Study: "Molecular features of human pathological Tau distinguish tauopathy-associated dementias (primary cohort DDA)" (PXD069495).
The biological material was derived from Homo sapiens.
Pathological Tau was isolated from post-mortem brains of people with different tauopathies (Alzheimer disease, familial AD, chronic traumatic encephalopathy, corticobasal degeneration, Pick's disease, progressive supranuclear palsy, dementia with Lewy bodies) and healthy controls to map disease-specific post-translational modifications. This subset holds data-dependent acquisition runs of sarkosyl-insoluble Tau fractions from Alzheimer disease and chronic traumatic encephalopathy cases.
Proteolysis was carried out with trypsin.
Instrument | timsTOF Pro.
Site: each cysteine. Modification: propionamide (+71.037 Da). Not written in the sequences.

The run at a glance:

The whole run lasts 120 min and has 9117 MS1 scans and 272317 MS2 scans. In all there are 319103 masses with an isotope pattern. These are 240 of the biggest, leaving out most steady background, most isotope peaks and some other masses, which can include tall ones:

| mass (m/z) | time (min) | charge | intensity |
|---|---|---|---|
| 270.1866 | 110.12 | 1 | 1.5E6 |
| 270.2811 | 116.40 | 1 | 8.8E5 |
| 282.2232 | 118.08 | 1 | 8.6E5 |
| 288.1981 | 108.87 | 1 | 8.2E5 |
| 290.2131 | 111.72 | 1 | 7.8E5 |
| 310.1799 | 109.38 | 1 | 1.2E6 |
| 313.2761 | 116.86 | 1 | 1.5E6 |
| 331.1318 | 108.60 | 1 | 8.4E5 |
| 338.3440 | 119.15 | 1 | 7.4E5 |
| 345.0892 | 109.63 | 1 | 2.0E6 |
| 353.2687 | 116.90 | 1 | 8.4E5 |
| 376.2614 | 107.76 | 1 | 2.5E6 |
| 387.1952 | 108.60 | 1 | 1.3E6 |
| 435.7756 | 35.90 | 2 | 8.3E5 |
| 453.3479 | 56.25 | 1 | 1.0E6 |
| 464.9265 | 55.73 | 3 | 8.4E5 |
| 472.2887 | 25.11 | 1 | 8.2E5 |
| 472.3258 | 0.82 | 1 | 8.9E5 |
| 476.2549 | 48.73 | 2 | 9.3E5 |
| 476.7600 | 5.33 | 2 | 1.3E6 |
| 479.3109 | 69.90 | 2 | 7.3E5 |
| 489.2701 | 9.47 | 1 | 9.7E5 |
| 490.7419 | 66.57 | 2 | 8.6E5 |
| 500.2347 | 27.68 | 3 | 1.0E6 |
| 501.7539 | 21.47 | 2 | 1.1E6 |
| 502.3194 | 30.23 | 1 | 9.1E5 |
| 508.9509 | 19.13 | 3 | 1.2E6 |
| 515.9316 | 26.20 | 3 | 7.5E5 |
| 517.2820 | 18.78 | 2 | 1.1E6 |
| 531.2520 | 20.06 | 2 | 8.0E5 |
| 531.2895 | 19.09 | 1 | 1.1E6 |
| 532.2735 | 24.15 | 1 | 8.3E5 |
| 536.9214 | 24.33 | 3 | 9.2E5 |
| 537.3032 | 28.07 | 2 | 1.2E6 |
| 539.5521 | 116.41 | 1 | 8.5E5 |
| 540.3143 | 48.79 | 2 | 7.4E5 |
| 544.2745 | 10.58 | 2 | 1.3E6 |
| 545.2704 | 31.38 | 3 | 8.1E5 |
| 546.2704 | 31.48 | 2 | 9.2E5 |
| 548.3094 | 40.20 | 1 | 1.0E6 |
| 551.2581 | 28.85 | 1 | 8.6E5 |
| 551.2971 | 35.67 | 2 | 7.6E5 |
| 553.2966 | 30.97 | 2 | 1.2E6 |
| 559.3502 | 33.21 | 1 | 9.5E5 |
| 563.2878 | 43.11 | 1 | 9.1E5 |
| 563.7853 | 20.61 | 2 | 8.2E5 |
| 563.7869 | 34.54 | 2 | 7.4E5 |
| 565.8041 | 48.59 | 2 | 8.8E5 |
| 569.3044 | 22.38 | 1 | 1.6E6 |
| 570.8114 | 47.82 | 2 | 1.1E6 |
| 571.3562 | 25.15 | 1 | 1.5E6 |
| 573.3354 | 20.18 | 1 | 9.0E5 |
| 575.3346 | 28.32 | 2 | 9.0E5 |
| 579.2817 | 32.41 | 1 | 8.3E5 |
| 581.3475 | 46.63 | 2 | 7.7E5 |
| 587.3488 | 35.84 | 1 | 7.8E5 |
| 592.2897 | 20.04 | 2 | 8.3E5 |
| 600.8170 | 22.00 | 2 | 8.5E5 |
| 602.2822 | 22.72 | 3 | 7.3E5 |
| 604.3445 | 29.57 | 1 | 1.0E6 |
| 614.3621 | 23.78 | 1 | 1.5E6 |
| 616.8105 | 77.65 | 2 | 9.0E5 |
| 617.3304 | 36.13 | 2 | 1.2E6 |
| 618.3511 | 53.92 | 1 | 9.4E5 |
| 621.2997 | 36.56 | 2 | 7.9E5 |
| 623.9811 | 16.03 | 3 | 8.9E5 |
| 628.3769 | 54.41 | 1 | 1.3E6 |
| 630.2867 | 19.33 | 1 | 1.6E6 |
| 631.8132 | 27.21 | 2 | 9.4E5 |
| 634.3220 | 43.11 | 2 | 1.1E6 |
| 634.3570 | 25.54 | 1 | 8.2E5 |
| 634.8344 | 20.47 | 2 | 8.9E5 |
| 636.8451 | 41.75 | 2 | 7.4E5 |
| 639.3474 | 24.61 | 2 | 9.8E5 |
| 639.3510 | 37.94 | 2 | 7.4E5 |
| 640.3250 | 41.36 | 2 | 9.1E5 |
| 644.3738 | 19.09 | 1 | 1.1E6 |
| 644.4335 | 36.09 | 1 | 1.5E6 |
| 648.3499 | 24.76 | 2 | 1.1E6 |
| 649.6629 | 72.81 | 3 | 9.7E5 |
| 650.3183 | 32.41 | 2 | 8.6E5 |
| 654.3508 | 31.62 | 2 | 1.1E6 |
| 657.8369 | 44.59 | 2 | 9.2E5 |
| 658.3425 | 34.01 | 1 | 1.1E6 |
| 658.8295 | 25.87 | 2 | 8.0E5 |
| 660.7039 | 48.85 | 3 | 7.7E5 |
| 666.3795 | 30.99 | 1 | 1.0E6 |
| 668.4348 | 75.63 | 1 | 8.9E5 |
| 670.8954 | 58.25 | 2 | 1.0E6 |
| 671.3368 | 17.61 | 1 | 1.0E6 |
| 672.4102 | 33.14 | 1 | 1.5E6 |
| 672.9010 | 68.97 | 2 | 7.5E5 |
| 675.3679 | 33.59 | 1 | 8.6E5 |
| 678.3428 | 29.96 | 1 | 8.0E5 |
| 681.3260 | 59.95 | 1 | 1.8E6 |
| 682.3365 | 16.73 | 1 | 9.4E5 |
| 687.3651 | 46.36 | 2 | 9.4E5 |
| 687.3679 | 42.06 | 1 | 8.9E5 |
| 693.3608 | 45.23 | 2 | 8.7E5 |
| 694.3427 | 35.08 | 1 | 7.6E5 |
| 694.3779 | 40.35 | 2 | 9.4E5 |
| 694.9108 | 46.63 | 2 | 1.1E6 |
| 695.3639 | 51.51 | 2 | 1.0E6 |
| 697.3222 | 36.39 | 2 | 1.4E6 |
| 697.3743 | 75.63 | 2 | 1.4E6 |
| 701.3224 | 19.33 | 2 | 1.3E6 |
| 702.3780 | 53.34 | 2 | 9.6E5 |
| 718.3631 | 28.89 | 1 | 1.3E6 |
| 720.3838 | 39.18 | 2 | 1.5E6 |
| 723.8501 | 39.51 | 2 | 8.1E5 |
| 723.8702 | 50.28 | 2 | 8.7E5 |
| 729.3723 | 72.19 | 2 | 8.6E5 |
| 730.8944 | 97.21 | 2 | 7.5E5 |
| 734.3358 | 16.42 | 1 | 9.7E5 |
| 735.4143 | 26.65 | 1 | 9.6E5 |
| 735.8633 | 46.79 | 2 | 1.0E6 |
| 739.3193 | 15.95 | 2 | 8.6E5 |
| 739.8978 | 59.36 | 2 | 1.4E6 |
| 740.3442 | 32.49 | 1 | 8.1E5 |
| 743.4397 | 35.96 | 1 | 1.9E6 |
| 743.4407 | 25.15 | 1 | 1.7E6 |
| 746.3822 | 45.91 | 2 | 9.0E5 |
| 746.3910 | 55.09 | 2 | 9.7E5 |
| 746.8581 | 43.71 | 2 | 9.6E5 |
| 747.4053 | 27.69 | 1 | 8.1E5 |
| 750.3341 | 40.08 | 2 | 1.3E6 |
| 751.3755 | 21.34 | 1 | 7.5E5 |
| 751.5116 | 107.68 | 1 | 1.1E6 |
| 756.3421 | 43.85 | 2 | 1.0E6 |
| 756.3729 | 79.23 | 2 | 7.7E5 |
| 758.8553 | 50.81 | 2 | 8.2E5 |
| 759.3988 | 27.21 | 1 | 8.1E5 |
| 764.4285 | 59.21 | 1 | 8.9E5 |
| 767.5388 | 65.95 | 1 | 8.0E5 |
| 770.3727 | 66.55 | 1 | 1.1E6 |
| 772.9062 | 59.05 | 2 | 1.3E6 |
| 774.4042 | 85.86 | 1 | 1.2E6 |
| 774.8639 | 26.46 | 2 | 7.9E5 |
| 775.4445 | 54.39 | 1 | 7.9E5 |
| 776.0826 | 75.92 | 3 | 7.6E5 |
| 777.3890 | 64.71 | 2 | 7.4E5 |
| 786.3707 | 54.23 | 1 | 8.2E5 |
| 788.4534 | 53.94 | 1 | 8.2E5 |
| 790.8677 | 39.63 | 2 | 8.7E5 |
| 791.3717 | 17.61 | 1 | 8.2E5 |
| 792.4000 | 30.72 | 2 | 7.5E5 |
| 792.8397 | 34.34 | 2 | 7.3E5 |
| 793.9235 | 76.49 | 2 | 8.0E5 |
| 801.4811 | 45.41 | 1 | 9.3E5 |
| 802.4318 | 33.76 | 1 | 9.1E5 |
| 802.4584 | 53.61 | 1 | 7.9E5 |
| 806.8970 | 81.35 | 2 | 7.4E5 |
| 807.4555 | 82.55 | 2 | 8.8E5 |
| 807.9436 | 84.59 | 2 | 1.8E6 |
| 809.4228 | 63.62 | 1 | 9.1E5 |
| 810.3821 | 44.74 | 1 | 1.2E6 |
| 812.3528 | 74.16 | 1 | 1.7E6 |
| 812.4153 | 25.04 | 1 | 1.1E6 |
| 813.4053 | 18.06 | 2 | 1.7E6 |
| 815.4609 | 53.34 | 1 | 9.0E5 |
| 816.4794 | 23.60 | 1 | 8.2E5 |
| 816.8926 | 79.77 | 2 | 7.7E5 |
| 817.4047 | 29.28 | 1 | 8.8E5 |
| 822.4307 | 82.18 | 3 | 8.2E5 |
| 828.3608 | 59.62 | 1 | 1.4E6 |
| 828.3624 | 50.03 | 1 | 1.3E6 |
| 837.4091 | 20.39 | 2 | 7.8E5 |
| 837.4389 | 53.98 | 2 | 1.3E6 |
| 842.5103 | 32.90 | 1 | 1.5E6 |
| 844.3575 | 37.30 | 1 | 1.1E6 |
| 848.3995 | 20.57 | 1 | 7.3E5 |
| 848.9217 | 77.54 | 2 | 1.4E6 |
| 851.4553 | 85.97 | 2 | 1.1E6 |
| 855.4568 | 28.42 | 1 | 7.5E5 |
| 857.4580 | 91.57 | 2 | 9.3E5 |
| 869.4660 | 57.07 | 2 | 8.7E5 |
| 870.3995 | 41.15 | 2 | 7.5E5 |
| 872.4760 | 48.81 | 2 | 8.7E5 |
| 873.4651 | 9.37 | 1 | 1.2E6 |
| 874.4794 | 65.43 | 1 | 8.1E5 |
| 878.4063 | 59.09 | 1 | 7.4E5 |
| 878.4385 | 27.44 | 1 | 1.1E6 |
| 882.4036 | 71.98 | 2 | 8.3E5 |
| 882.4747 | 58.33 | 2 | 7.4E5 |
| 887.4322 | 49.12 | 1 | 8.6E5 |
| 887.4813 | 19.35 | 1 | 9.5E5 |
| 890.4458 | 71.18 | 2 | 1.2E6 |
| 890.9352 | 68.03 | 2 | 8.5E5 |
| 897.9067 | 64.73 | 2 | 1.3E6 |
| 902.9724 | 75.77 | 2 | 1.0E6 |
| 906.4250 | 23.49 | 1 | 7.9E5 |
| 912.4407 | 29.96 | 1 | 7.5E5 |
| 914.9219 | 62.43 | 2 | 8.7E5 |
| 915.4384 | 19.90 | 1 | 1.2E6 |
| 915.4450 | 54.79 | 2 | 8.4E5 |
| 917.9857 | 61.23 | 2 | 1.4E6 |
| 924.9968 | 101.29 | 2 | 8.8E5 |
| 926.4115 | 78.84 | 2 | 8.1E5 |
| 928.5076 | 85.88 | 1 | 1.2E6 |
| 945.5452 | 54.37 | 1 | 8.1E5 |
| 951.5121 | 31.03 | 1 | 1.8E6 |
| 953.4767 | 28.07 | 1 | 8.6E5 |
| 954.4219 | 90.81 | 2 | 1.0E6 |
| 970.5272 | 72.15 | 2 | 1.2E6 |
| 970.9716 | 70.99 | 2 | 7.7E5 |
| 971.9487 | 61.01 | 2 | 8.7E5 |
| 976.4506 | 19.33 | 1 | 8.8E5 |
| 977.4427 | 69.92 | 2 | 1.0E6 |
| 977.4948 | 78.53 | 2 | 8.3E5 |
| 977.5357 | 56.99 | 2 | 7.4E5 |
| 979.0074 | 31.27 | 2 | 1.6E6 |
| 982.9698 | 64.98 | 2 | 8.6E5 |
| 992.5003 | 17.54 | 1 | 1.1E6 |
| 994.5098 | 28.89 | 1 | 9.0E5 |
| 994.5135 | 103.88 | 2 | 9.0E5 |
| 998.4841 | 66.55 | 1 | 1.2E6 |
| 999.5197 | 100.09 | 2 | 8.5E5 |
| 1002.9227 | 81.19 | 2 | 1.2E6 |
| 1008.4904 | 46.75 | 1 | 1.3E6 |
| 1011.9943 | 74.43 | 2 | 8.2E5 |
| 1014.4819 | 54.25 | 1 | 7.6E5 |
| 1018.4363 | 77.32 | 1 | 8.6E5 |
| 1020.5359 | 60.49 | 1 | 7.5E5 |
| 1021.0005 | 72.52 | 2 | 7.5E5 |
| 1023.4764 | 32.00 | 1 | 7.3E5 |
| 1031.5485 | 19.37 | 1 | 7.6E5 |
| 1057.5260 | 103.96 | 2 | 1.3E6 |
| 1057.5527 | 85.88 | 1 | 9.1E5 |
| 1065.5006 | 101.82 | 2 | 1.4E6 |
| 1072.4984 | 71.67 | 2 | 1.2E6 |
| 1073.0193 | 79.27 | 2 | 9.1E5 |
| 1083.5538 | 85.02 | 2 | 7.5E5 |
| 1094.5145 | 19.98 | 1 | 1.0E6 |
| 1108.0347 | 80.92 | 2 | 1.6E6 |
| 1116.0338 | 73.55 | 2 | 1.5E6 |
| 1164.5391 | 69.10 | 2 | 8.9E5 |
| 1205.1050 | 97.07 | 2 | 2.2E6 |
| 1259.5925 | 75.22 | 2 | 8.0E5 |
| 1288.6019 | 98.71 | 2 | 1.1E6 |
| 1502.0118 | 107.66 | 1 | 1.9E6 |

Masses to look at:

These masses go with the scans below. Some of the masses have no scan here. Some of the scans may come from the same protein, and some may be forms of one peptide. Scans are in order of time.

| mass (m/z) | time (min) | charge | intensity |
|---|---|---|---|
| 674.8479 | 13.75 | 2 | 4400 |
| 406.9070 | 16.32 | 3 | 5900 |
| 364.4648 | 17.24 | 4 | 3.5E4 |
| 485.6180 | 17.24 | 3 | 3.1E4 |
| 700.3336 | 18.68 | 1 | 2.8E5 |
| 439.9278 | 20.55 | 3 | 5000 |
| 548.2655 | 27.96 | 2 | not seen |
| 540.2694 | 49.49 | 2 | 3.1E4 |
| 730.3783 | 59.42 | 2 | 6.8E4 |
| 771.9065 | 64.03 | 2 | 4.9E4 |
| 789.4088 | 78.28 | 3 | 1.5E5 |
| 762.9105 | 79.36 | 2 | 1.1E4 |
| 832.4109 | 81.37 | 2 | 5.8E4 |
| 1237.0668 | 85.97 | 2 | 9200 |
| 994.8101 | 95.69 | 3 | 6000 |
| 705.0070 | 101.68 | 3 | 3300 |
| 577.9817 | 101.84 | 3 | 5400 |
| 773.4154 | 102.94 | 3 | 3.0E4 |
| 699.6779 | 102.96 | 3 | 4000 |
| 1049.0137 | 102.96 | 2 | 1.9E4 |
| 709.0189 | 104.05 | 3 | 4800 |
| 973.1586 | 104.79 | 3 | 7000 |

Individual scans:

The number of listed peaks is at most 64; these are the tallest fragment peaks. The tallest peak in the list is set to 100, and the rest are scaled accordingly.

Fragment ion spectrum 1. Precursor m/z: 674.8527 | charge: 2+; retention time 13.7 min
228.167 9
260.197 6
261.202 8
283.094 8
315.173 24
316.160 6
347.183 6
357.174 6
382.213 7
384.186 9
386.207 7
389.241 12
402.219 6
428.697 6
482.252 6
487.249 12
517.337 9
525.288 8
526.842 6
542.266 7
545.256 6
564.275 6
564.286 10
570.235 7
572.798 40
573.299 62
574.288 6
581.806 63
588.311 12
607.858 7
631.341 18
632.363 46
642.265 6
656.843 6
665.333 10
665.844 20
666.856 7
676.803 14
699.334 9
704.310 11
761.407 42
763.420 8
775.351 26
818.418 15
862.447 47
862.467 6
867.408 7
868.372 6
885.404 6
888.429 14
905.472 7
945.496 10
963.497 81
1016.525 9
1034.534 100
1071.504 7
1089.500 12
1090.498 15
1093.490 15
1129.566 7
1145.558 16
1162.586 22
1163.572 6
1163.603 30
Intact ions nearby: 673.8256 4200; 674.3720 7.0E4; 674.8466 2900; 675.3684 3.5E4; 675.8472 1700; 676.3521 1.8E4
Proposed peptide: SVQATTEN(deam)KELK
How sure: very high, 99%
Not ruled out: none
Protein: Delta(3,5)-Delta(2,4)-dienoyl-CoA isomerase, mitochondrial (ECH1, Q13011)
Peak identities: [(260.197, "y2"), (386.207, "b4"), (389.241, "y3"), (482.252, "y8++"), (487.249, "b5"), (517.337, "y4"), (545.256, "b10++"), (572.798, "y10-H2O++"), (573.299, "y10-NH3++"), (581.806, "y10++"), (631.341, "y11++"), (632.363, "y5"), (665.844, "precursor-H2O++"), (699.334, "b7-H2O"), (761.407, "y6"), (862.447, "y7"), (945.496, "y8-H2O"), (963.497, "y8"), (1016.525, "y9-H2O"), (1034.534, "y9"), (1071.504, "b10-H2O"), (1089.500, "b10"), (1090.498, "b10 iso1"), (1145.558, "y10-NH3"), (1162.586, "y10")]

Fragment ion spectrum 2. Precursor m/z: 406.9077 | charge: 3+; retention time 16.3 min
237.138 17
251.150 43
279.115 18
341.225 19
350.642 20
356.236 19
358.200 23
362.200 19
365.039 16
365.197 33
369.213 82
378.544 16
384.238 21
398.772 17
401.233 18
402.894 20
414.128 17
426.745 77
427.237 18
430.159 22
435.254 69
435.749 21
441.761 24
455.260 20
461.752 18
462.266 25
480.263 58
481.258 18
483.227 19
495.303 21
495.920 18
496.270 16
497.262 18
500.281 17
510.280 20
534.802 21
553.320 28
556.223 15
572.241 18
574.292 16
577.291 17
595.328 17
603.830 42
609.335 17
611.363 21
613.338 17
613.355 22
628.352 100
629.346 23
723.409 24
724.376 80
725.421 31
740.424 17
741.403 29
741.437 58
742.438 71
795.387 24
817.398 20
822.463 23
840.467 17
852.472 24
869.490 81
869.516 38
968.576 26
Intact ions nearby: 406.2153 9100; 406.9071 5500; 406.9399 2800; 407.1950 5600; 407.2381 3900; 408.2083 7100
Proposed peptide: LHVQLNRPNK
How sure: very high, 98%
Not ruled out: none
Protein: Delta(3,5)-Delta(2,4)-dienoyl-CoA isomerase, mitochondrial (ECH1, Q13011)
Peak identities: [(251.150, "b2"), (369.213, "y9+++"), (384.238, "int LNR"), (401.233, "precursor-NH3+++"), (426.745, "y7-NH3++"), (435.254, "y7++"), (455.260, "int VQLN"), (553.320, "y9++"), (628.352, "y5"), (741.437, "y6"), (852.472, "y7-NH3"), (869.490, "y7"), (968.576, "y8")]

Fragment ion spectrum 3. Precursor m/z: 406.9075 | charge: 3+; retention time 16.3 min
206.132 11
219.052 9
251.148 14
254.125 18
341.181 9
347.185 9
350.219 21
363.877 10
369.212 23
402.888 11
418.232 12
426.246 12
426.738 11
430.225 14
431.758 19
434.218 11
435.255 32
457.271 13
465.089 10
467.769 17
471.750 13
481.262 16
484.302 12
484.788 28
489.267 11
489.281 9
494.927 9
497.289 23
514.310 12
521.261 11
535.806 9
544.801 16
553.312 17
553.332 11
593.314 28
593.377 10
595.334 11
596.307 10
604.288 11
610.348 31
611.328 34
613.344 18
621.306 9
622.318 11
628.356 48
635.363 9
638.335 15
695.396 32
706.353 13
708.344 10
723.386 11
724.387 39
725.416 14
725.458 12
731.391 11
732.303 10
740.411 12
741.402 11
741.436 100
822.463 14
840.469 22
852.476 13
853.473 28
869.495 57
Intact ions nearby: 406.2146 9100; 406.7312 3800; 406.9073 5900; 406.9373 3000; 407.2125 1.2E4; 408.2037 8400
Same precursor as scan 2 and at about the same time. Recurring here: scan 2's b2, y5, y6, y7, y7++, y9++ and y9+++.
Proposed peptide: LHVQLNRPNK
How sure: very high, 99%
Not ruled out: none
Protein: Delta(3,5)-Delta(2,4)-dienoyl-CoA isomerase, mitochondrial (ECH1, Q13011)
Peak identities: [(251.148, "b2"), (341.181, "y3-NH3"), (350.219, "b3"), (369.212, "y9+++"), (426.738, "y7-NH3++"), (435.255, "y7++"), (484.788, "y8++"), (497.289, "y4-NH3"), (514.310, "y4"), (544.801, "y9-NH3++"), (553.312, "y9++"), (611.328, "y5-NH3"), (628.356, "y5"), (741.436, "y6"), (852.476, "y7-NH3"), (869.495, "y7")]

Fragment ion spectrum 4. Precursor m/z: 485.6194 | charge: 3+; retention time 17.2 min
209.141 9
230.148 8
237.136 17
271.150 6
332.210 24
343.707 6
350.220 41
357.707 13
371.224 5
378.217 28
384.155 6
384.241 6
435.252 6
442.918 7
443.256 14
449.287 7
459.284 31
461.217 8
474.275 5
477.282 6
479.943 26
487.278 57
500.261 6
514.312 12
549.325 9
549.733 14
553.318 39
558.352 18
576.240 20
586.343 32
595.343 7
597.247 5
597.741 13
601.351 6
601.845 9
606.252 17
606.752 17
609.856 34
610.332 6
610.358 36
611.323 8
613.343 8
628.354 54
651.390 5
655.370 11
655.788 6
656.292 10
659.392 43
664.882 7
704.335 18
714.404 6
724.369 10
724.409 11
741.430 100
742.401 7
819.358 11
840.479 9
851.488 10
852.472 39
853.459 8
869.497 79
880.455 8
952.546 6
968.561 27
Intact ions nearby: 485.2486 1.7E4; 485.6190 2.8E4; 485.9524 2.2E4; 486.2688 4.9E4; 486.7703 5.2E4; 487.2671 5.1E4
Against scan 2, this peptide measures about 236.14 Da heavier. Recurring here: that scan's y5, y6, y7, y7++, y8 and y9++. Moved by the same mass: that scan's b2 to 487.278 (b4 here).
Proposed peptide: HVLHVQLNRPNK
How sure: very high, 99%
Not ruled out: none
Protein: Delta(3,5)-Delta(2,4)-dienoyl-CoA isomerase, mitochondrial (ECH1, Q13011)
Peak identities: [(209.141, "a2"), (237.136, "b2"), (271.150, "int NR"), (332.210, "b3-H2O"), (350.220, "b3"), (357.707, "b6++"), (371.224, "y6++"), (435.252, "y7++"), (449.287, "int VLHV"), (459.284, "a4"), (479.943, "precursor-NH3+++"), (487.278, "b4"), (514.312, "y4"), (549.325, "b9++"), (553.318, "y9++"), (558.352, "a5"), (586.343, "b5"), (601.351, "y10-NH3++"), (609.856, "y10++"), (610.358, "y10++ iso1"), (611.323, "y5-NH3"), (628.354, "y5"), (659.392, "y11++"), (714.404, "b6"), (724.409, "y6-NH3"), (741.430, "y6"), (852.472, "y7-NH3"), (869.497, "y7"), (968.561, "y8")]

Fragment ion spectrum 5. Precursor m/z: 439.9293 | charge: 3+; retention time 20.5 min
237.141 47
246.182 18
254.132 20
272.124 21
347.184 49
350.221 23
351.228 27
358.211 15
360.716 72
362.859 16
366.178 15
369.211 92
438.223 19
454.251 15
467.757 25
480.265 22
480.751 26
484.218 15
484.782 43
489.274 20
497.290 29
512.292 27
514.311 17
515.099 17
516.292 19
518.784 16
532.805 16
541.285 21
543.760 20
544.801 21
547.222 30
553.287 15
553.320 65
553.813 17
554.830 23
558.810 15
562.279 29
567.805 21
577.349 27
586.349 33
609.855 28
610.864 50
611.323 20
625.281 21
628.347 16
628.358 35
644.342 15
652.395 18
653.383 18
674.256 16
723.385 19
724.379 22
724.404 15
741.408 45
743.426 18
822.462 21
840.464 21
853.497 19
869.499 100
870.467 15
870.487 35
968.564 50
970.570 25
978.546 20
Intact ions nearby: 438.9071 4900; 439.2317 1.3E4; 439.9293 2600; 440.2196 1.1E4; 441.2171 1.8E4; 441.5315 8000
Against scan 2, this peptide measures about 99.06 Da heavier. Recurring here: scan 2's y5, y7, y8, y9++ and y9+++. Moved by the same mass, divided by the ion's charge: that scan's b2 to 350.221 (b3 here), y7++ to 484.782 (y8++ here).
Proposed peptide: VLHVQLNRPNK
How sure: very high, 99%
Not ruled out: none
Protein: Delta(3,5)-Delta(2,4)-dienoyl-CoA isomerase, mitochondrial (ECH1, Q13011)
Peak identities: [(350.221, "b3"), (358.211, "y3"), (369.211, "y9+++"), (484.782, "y8++"), (497.290, "y4-NH3"), (514.311, "y4"), (544.801, "y9-NH3++"), (553.320, "y9++"), (577.349, "b5"), (586.349, "b10++"), (609.855, "y10++"), (611.323, "y5-NH3"), (628.347, "y5"), (724.404, "y6-NH3"), (869.499, "y7"), (968.564, "y8")]

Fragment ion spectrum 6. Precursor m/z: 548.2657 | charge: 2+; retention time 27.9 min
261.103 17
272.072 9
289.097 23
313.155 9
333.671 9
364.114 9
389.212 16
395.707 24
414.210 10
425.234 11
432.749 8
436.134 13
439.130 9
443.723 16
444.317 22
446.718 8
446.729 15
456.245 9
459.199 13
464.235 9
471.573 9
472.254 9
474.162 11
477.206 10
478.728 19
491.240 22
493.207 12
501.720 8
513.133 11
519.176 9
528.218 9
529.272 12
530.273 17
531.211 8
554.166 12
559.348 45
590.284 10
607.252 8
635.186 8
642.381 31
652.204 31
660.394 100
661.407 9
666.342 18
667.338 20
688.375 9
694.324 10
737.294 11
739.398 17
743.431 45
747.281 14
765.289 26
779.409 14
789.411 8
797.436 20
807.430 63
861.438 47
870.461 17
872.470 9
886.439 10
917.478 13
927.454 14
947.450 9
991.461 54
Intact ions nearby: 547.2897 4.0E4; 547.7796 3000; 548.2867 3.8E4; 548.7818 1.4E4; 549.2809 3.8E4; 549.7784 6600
Proposed peptide: NCM(ox)TDLLAK
How sure: very high, 99%
Not ruled out: none
Protein: Receptor expression-enhancing protein 5 (REEP5, Q00765)
Peak identities: [(261.103, "a2"), (272.072, "b2-NH3"), (289.097, "b2"), (395.707, "y7-NH3++"), (436.134, "b3"), (444.317, "y4"), (477.206, "int M(ox)TDL"), (491.240, "y8++"), (519.176, "b4-H2O"), (559.348, "y5"), (635.186, "b5-NH3"), (642.381, "y6-H2O"), (652.204, "b5"), (660.394, "y6"), (737.294, "a6"), (743.431, "y7-CH4SO"), (747.281, "b6-H2O"), (765.289, "b6"), (789.411, "y7-H2O"), (807.430, "y7"), (917.478, "y8-CH4SO")]

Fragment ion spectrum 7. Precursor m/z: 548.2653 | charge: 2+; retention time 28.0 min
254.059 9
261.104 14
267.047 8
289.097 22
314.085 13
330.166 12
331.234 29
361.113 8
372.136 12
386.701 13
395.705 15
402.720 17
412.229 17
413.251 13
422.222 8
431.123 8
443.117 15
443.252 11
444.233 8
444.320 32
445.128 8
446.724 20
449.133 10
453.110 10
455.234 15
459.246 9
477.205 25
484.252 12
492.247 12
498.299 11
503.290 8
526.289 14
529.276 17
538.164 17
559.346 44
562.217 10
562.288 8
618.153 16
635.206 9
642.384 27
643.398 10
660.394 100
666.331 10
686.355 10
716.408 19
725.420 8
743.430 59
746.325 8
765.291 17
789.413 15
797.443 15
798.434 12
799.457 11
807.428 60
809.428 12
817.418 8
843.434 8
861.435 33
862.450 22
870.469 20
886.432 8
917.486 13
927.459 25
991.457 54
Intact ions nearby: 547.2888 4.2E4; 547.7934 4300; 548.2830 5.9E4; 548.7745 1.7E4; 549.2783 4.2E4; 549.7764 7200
The same precursor as scan 6 and at about the same time. The peaks in common include scan 6's b2, b6, y4, y5, y6 and y7.
Proposed peptide: NCM(ox)TDLLAK
How sure: very high, 99%
Not ruled out: none
Protein: Receptor expression-enhancing protein 5 (REEP5, Q00765)
Peak identities: [(261.104, "a2"), (289.097, "b2"), (330.166, "int TDL"), (331.234, "y3"), (372.136, "b3-CH4SO"), (395.705, "y7-NH3++"), (443.252, "int TDLL"), (444.320, "y4"), (477.205, "int M(ox)TDL"), (538.164, "int CM(ox)TD"), (559.346, "y5"), (642.384, "y6-H2O"), (660.394, "y6"), (743.430, "y7-CH4SO"), (765.291, "b6"), (789.413, "y7-H2O"), (807.428, "y7")]

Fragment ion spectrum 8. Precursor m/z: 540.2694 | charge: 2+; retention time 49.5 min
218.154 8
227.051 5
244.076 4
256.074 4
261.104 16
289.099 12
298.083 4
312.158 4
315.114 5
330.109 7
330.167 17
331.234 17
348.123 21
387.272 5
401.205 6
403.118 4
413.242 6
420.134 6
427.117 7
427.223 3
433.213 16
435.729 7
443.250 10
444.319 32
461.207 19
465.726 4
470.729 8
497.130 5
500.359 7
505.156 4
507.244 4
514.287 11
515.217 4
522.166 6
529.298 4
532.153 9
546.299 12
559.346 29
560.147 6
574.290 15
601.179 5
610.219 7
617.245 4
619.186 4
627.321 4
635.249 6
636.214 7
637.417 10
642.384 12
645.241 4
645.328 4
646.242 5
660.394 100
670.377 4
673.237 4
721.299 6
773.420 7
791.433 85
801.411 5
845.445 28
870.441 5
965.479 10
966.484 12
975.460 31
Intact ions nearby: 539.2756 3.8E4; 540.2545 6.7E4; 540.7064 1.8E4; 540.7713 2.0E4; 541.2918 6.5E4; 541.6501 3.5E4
Against scan 7, this peptide measures about 15.99 Da lighter. Recurring here: scan 7's b2, y3, y4, y5 and y6. Moved by the same mass: that scan's y7 to 791.433.
Proposed peptide: NCMTDLLAK
How sure: very high, 99%
Not ruled out: none
Protein: Receptor expression-enhancing protein 5 (REEP5, Q00765)
Peak identities: [(218.154, "y2"), (261.104, "a2"), (289.099, "b2"), (312.158, "int TDL-H2O"), (330.167, "int TDL"), (331.234, "y3"), (348.123, "int MTD"), (413.242, "int DLLA"), (420.134, "b3"), (443.250, "int TDLL"), (444.319, "y4"), (461.207, "int MTDL"), (522.166, "int CMTD"), (559.346, "y5"), (619.186, "b5-NH3"), (636.214, "b5"), (642.384, "y6-H2O"), (660.394, "y6"), (773.420, "y7-H2O"), (791.433, "y7"), (965.479, "y8"), (966.484, "y8 iso1")]

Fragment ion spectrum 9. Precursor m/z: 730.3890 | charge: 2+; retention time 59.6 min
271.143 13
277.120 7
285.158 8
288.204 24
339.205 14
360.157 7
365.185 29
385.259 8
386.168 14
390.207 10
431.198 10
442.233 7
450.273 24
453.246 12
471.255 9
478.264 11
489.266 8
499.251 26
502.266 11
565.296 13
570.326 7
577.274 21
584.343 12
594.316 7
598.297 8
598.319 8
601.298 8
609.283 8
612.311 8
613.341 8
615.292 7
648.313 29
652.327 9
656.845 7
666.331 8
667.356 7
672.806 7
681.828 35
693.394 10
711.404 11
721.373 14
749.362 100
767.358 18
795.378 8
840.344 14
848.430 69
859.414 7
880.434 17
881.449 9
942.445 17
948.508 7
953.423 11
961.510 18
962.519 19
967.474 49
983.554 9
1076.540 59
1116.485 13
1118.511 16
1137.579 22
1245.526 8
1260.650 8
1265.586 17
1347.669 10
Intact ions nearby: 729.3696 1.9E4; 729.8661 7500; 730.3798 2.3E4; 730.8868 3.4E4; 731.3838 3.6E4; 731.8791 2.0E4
Proposed peptide: IGGGVDLVTACDIR
How sure: very high, 99%
Not ruled out: none
Protein: Delta(3,5)-Delta(2,4)-dienoyl-CoA isomerase, mitochondrial (ECH1, Q13011)
Peak identities: [(285.158, "b4"), (288.204, "y2"), (471.255, "a6"), (499.251, "b6"), (577.274, "y4"), (648.313, "y5"), (693.394, "b8-H2O"), (711.404, "b8"), (721.373, "precursor-H2O++"), (749.362, "y6"), (848.430, "y7"), (961.510, "y8"), (962.519, "y8 iso1"), (1076.540, "y9")]

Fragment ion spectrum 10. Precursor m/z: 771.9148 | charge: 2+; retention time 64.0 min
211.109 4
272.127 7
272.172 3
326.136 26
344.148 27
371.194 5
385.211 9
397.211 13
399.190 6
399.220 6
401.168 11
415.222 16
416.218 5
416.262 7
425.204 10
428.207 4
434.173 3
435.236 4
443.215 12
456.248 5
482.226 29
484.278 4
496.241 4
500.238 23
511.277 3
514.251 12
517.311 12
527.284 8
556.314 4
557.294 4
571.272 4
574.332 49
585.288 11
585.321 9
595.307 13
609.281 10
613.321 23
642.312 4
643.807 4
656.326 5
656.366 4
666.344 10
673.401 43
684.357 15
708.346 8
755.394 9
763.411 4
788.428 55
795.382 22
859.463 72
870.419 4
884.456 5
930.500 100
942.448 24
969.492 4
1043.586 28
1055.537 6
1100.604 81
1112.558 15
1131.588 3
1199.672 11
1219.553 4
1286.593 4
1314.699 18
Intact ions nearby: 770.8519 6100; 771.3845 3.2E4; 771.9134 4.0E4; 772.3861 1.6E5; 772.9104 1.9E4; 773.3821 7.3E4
Proposed peptide: EVDVGLAADVGTLQR
How sure: very high, 99%
Not ruled out: none
Protein: Delta(3,5)-Delta(2,4)-dienoyl-CoA isomerase, mitochondrial (ECH1, Q13011)
Peak identities: [(211.109, "b2-H2O"), (272.127, "int DVG"), (326.136, "b3-H2O"), (344.148, "b3"), (371.194, "int VDVG"), (385.211, "int DVGL"), (415.222, "a4"), (416.262, "y3"), (425.204, "b4-H2O"), (443.215, "b4"), (482.226, "b5-H2O"), (500.238, "b5"), (517.311, "y4"), (574.332, "y5"), (595.307, "b6-H2O"), (613.321, "b6"), (656.366, "a7"), (666.344, "b7-H2O"), (673.401, "y6"), (684.357, "b7"), (755.394, "b8"), (788.428, "y7"), (859.463, "y8"), (870.419, "b9"), (930.500, "y9"), (969.492, "b10"), (1043.586, "y10"), (1100.604, "y11"), (1199.672, "y12"), (1314.699, "y13")]

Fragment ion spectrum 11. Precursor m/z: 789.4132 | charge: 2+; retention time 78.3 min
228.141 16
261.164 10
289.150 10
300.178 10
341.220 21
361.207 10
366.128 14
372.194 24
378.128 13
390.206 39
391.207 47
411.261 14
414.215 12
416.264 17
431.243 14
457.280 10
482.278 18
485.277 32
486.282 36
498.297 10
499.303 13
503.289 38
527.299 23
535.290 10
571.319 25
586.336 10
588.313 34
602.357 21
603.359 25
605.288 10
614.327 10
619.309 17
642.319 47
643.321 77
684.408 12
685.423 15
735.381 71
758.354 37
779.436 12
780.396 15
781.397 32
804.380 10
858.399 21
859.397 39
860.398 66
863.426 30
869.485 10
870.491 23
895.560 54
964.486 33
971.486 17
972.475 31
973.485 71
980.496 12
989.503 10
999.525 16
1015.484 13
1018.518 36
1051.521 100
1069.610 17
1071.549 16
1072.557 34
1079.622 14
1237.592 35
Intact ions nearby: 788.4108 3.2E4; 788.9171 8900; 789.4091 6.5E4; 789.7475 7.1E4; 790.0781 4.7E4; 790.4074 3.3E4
Proposed peptide: LNLWSTQFGDAGLR
How sure: very high, 99%
Not ruled out: none
Protein: C-Maf-inducing protein (CMIP, Q8IY22)
Peak identities: [(341.220, "b3"), (414.215, "int NLW"), (416.264, "y4"), (499.303, "a4"), (527.299, "b4"), (586.336, "a5"), (588.313, "y6"), (614.327, "b5"), (619.309, "y11++"), (735.381, "y7"), (780.396, "precursor-H2O++"), (964.486, "y9"), (973.485, "b8-NH3"), (1051.521, "y10"), (1237.592, "y11")]

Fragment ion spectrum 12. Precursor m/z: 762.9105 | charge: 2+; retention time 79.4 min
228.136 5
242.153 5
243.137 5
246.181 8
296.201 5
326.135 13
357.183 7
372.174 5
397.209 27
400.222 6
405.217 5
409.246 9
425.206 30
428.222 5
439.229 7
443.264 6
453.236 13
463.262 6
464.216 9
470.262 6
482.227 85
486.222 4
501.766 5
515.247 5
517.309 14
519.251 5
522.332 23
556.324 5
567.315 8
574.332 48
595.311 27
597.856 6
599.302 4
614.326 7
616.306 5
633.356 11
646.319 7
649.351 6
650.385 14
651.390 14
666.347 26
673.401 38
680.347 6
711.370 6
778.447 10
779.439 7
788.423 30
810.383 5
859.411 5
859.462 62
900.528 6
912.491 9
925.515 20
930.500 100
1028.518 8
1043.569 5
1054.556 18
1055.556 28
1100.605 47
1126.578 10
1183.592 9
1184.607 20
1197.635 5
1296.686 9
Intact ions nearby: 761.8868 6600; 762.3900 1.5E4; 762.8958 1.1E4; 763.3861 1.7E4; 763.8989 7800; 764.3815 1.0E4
Against scan 10, this peptide measures about 18.01 Da lighter. The peaks in common include that scan's y4, y5, y6, y7, y8, y9 and y11. Shifted by that mass: scan 10's b3 to 326.135, b4 to 425.206, b5 to 482.227, b6 to 595.311, b7 to 666.347.
Proposed peptide: EVD(-h2o)VGLAADVGTLQR
How sure: moderate, 65%
Not ruled out: E(-h2o)VDVGLAADVGTLQR [very low, 20%]
The site of the modification is ambiguous.
Protein: Delta(3,5)-Delta(2,4)-dienoyl-CoA isomerase, mitochondrial (ECH1, Q13011)
Peak identities for the leading candidate: [(326.135, "b3"), (397.209, "a4"), (400.222, "int GTLQ"), (425.206, "b4"), (464.216, "b5-H2O"), (482.227, "b5"), (517.309, "y4"), (556.324, "y5-H2O"), (567.315, "a6"), (574.332, "y5"), (595.311, "b6"), (666.347, "b7"), (673.401, "y6"), (788.423, "y7"), (859.462, "y8"), (912.491, "y9-H2O"), (930.500, "y9"), (1100.605, "y11"), (1296.686, "y13")]

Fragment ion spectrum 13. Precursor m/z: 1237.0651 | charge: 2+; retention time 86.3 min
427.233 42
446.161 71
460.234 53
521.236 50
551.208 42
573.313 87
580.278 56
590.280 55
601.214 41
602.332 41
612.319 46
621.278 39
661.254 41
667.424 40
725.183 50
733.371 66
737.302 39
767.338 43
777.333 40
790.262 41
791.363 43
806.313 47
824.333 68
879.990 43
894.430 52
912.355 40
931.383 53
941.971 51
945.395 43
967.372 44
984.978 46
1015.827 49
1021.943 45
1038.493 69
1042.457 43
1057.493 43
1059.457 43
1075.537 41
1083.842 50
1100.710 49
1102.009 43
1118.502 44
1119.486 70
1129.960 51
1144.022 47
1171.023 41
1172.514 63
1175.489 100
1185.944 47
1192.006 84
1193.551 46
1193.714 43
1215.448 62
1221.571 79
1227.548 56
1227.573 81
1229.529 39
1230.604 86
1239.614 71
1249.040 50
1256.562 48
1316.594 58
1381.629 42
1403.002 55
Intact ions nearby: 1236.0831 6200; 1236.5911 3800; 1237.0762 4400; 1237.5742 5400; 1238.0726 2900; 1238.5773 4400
Proposed peptide: WSGENSYFIN(deam)GDISSLELGGGGGR
How sure: very low, 35%
Not ruled out: none
Protein: Nuclear receptor coactivator 7 (NCOA7, Q8NI08), if the peptide is right
Peak identities: [(460.234, "y6"), (573.313, "y7"), (661.254, "b6"), (806.313, "b7-H2O"), (824.333, "b7"), (1144.022, "y23++")]

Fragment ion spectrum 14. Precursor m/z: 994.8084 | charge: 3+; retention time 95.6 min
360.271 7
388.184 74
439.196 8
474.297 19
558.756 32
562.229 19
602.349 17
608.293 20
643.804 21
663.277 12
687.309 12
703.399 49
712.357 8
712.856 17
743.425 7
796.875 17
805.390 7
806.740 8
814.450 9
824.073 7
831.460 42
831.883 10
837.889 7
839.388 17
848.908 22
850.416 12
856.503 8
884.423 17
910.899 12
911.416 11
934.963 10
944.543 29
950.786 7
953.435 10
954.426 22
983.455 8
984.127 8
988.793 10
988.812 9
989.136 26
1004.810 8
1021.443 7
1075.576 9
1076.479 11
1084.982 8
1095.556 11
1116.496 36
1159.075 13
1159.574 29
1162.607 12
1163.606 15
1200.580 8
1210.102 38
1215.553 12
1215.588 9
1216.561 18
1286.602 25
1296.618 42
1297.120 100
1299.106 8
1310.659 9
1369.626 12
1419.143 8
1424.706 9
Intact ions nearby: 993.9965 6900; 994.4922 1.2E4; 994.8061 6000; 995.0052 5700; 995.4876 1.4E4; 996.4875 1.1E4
Proposed peptide: DHSVAESLNYVASWNM(ox)SMLQTQDLVK
How sure: very high, 99%
Not ruled out: none
Protein: Delta(3,5)-Delta(2,4)-dienoyl-CoA isomerase, mitochondrial (ECH1, Q13011)
Peak identities: [(439.196, "b4"), (474.297, "y4"), (558.756, "b10++"), (602.349, "y5"), (608.293, "b11++"), (643.804, "b12++"), (687.309, "b13++"), (703.399, "y6"), (712.357, "y12++"), (796.875, "y13-NH3++"), (805.390, "y13++"), (831.460, "y7"), (839.388, "b8"), (848.908, "y14++"), (884.423, "y15++"), (910.899, "b16++"), (944.543, "y8"), (953.435, "b9"), (954.426, "b17++"), (988.793, "precursor-H2O+++"), (989.136, "precursor-NH3+++"), (1075.576, "y9"), (1076.479, "b19++"), (1116.496, "b10"), (1162.607, "y10"), (1163.606, "y10 iso1"), (1215.553, "b11"), (1216.561, "b11 iso1"), (1286.602, "b12")]

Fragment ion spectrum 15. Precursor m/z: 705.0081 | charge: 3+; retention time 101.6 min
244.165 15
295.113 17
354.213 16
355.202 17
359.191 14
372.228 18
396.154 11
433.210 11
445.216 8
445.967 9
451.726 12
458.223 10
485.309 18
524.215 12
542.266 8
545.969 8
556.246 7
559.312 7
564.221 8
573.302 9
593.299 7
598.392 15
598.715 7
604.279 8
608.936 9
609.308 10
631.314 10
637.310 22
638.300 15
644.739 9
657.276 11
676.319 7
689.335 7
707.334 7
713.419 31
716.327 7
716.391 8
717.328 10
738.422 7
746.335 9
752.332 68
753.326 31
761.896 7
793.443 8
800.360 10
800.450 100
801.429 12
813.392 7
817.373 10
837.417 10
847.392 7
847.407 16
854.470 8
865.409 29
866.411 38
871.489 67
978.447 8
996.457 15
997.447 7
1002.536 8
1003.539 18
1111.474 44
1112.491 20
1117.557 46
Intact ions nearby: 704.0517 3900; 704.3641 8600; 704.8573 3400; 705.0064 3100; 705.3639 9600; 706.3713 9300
Proposed peptide: M(ox)FTAGIDLMDMASDILQPK
How sure: very high, 99%
Not ruled out: none
Protein: Delta(3,5)-Delta(2,4)-dienoyl-CoA isomerase, mitochondrial (ECH1, Q13011)
Peak identities: [(244.165, "y2"), (295.113, "b2"), (354.213, "y3-H2O"), (355.202, "y3-NH3"), (372.228, "y3"), (396.154, "b3"), (485.309, "y4"), (524.215, "b5"), (573.302, "b6-CH4SO"), (598.392, "y5"), (609.308, "a6"), (637.310, "b6"), (713.419, "y6"), (752.332, "b7"), (800.450, "y7"), (837.417, "a8"), (847.407, "b8-H2O"), (854.470, "y8-NH3"), (865.409, "b8"), (871.489, "y8"), (978.447, "b9-H2O"), (996.457, "b9"), (1002.536, "y9"), (1111.474, "b10"), (1117.557, "y10")]

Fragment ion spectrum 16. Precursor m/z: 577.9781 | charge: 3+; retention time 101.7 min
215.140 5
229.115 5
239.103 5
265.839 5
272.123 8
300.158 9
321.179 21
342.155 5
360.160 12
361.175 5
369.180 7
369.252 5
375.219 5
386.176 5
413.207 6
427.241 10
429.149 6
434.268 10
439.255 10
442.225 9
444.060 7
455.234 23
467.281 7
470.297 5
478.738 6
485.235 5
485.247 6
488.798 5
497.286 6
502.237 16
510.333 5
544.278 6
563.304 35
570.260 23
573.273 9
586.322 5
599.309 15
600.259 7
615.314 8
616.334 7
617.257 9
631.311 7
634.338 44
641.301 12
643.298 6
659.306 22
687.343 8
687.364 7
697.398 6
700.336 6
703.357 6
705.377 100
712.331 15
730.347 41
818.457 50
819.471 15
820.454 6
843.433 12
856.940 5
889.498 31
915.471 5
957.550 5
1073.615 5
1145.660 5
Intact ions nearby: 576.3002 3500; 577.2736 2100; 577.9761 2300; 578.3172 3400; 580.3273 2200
Proposed peptide: EVMLDAALALAAEISSK
How sure: very high, 99%
Not ruled out: none
Protein: Delta(3,5)-Delta(2,4)-dienoyl-CoA isomerase, mitochondrial (ECH1, Q13011)
Peak identities: [(229.115, "b2"), (272.123, "int AAE"), (300.158, "int LDA"), (321.179, "y3"), (342.155, "b3-H2O"), (360.160, "b3"), (369.252, "int ALAL"), (434.268, "y4"), (455.234, "b4-H2O"), (563.304, "y5"), (570.260, "b5-H2O"), (616.334, "y6-H2O"), (631.311, "a6"), (634.338, "y6"), (641.301, "b6-H2O"), (659.306, "b6"), (687.364, "y7-H2O"), (705.377, "y7"), (712.331, "b7-H2O"), (730.347, "b7"), (818.457, "y8"), (843.433, "b8"), (889.498, "y9"), (1073.615, "y11")]

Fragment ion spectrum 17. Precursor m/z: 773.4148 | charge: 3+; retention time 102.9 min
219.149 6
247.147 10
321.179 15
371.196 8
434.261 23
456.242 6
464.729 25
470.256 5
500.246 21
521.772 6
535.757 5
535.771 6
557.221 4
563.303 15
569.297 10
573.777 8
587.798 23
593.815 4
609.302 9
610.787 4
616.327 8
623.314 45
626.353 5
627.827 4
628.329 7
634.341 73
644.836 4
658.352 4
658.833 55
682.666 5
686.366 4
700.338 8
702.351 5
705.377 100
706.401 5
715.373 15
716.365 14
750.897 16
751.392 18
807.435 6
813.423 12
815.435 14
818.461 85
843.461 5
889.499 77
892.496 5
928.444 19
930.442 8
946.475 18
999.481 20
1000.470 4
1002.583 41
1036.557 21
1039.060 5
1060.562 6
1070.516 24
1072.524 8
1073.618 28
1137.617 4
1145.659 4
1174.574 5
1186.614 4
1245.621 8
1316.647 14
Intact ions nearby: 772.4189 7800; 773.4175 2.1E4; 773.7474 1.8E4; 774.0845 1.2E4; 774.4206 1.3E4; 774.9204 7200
Compared with scan 16, this peptide measures about 586.31 Da heavier. Recurring here: scan 16's y3, y4, y5, y6, y7, y8, y9 and y11. Shifted by that mass: that scan's b2 to 815.435 (b7 here), b3 to 946.475 (b8 here), b6 to 1245.621 (b11 here), b7 to 1316.647 (b12 here).
Proposed peptide: VFPDKEVMLDAALALAAEISSK
How sure: very high, 99%
Not ruled out: none
Protein: Delta(3,5)-Delta(2,4)-dienoyl-CoA isomerase, mitochondrial (ECH1, Q13011)
Peak identities: [(219.149, "a2"), (247.147, "b2"), (321.179, "y3"), (371.196, "int LDAA"), (434.261, "y4"), (464.729, "b8-H2O++"), (521.772, "b9-NH3++"), (563.303, "y5"), (569.297, "int PDKEV"), (587.798, "b10++"), (616.327, "y6-H2O"), (623.314, "b11++"), (634.341, "y6"), (658.833, "b12++"), (700.338, "int PDKEVM"), (705.377, "y7"), (715.373, "b13++"), (716.365, "b6"), (750.897, "b14++"), (751.392, "b14++ iso1"), (807.435, "b15++"), (815.435, "b7"), (818.461, "y8"), (889.499, "y9"), (946.475, "b8"), (1002.583, "y10"), (1036.557, "y20++"), (1073.618, "y11"), (1174.574, "b10"), (1245.621, "b11"), (1316.647, "b12")]

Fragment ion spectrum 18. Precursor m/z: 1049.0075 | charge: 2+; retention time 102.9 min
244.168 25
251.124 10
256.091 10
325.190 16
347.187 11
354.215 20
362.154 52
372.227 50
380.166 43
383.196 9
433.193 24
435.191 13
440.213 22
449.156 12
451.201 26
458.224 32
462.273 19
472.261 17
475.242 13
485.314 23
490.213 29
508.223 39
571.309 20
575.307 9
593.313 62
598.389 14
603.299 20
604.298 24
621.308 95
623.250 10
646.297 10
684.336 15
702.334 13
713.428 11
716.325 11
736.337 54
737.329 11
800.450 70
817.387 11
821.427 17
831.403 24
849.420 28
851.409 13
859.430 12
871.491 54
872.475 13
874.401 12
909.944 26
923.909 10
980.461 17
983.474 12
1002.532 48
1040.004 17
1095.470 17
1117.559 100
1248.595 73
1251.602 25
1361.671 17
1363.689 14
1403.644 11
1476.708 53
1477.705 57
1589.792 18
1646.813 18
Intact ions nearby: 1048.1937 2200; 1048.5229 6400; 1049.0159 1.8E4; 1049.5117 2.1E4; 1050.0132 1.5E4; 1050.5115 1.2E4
Compared with scan 15, this peptide measures about 16.00 Da lighter. The peaks in common include scan 15's y3, y4, y5, y6, y7, y8, y9 and y10. Moved by the same mass: that scan's b5 to 508.223, b6 to 621.308, b7 to 736.337, b8 to 849.420, b9 to 980.461.
Proposed peptide: MFTAGIDLMDMASDILQPK
How sure: very high, 99%
Not ruled out: none
Protein: Delta(3,5)-Delta(2,4)-dienoyl-CoA isomerase, mitochondrial (ECH1, Q13011)
Peak identities: [(244.168, "y2"), (251.124, "a2"), (354.215, "y3-H2O"), (362.154, "b3-H2O"), (372.227, "y3"), (380.166, "b3"), (433.193, "b4-H2O"), (449.156, "int MDMA"), (451.201, "b4"), (485.314, "y4"), (490.213, "b5-H2O"), (508.223, "b5"), (593.313, "a6"), (598.389, "y5"), (603.299, "b6-H2O"), (621.308, "b6"), (713.428, "y6"), (736.337, "b7"), (800.450, "y7"), (821.427, "a8"), (831.403, "b8-H2O"), (849.420, "b8"), (859.430, "y16++"), (871.491, "y8"), (909.944, "y17++"), (980.461, "b9"), (983.474, "y18++"), (1002.532, "y9"), (1040.004, "precursor-H2O++"), (1095.470, "b10"), (1117.559, "y10"), (1248.595, "y11"), (1361.671, "y12"), (1476.708, "y13"), (1477.705, "y13 iso1"), (1589.792, "y14"), (1646.813, "y15")]

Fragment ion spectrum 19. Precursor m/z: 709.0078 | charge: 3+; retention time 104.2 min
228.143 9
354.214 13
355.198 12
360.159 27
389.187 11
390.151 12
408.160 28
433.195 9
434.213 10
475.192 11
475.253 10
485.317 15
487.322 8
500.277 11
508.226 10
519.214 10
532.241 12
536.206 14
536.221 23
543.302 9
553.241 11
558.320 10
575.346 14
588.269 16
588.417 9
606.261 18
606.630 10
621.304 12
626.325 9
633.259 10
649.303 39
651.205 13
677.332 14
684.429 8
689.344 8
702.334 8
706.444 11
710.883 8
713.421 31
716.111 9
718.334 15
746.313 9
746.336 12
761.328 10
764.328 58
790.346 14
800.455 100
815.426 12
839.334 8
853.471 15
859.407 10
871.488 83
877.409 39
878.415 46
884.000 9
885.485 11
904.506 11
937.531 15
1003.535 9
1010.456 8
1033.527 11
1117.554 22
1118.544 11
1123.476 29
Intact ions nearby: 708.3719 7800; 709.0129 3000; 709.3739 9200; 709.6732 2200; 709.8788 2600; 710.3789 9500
Relative to scan 18, this peptide measures about 28.00 Da heavier. Shared peaks include scan 18's y4, y6, y7, y8 and y10. Moved by the same mass: scan 18's b3 to 408.160, b5 to 536.221, b6 to 649.303, b7 to 764.328, b8 to 877.409.
Proposed peptide: (fo)-MFTAGIDLMDMASDILQPK
How sure: high, 85%
Not ruled out: none
Protein: Delta(3,5)-Delta(2,4)-dienoyl-CoA isomerase, mitochondrial (ECH1, Q13011)
Peak identities: [(354.214, "y3-H2O"), (355.198, "y3-NH3"), (360.159, "int DLM"), (390.151, "b3-H2O"), (408.160, "b3"), (485.317, "y4"), (508.226, "a5"), (536.221, "b5"), (621.304, "a6"), (649.303, "b6"), (713.421, "y6"), (746.313, "b7-H2O"), (764.328, "b7"), (800.455, "y7"), (853.471, "y8-H2O"), (859.407, "b8-H2O"), (871.488, "y8"), (877.409, "b8"), (1117.554, "y10"), (1123.476, "b10")]

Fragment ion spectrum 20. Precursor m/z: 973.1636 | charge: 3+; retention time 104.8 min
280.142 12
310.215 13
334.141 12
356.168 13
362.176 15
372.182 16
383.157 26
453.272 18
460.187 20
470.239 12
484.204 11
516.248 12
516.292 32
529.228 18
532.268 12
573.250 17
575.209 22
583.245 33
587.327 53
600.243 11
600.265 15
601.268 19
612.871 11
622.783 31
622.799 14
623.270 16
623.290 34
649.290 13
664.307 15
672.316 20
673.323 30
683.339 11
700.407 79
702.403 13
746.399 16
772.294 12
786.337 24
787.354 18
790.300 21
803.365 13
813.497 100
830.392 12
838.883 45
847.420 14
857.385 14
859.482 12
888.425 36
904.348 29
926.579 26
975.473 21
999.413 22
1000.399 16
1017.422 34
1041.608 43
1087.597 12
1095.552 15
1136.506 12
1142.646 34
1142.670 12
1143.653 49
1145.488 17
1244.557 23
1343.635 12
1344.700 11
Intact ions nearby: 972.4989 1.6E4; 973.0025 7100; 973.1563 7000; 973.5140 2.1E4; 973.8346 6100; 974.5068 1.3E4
Proposed peptide: not identified

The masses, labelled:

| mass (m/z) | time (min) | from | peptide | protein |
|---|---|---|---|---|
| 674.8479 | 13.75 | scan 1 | SVQATTEN(deam)KELK | ECH1 |
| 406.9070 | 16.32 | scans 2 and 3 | LHVQLNRPNK | ECH1 |
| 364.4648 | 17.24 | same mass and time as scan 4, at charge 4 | HVLHVQLNRPNK | ECH1 |
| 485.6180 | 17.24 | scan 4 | HVLHVQLNRPNK | ECH1 |
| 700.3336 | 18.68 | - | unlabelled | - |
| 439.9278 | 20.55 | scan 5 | VLHVQLNRPNK | ECH1 |
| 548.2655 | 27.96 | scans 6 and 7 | NCM(ox)TDLLAK | REEP5 |
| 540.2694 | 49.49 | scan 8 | NCMTDLLAK | REEP5 |
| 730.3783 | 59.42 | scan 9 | IGGGVDLVTACDIR | ECH1 |
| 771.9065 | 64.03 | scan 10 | EVDVGLAADVGTLQR | ECH1 |
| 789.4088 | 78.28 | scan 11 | LNLWSTQFGDAGLR | CMIP |
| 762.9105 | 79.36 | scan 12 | EVD(-h2o)VGLAADVGTLQR (site uncertain) | ECH1 |
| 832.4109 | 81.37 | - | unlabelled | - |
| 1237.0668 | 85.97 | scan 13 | WSGENSYFIN(deam)GDISSLELGGGGGR (only a guess) | NCOA7, if the peptide is right |
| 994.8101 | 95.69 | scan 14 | DHSVAESLNYVASWNM(ox)SMLQTQDLVK | ECH1 |
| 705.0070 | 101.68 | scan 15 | M(ox)FTAGIDLMDMASDILQPK | ECH1 |
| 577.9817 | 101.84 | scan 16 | EVMLDAALALAAEISSK | ECH1 |
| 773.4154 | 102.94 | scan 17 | VFPDKEVMLDAALALAAEISSK | ECH1 |
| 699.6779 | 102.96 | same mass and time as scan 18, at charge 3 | MFTAGIDLMDMASDILQPK | ECH1 |
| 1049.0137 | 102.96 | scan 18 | MFTAGIDLMDMASDILQPK | ECH1 |
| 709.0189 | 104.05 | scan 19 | (fo)-MFTAGIDLMDMASDILQPK | ECH1 |
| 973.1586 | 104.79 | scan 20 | unlabelled | - |

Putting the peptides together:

- Scans 1, 2, 3, 4, 5, 9, 10, 12, 14, 15, 16, 17, 18 and 19: 10 peptides of Delta(3,5)-Delta(2,4)-dienoyl-CoA isomerase, mitochondrial (ECH1, Q13011). These scans cover residues 66-77, 113-131, 172-185, 197-211, 246-267 and 284-321 of its 328 residues.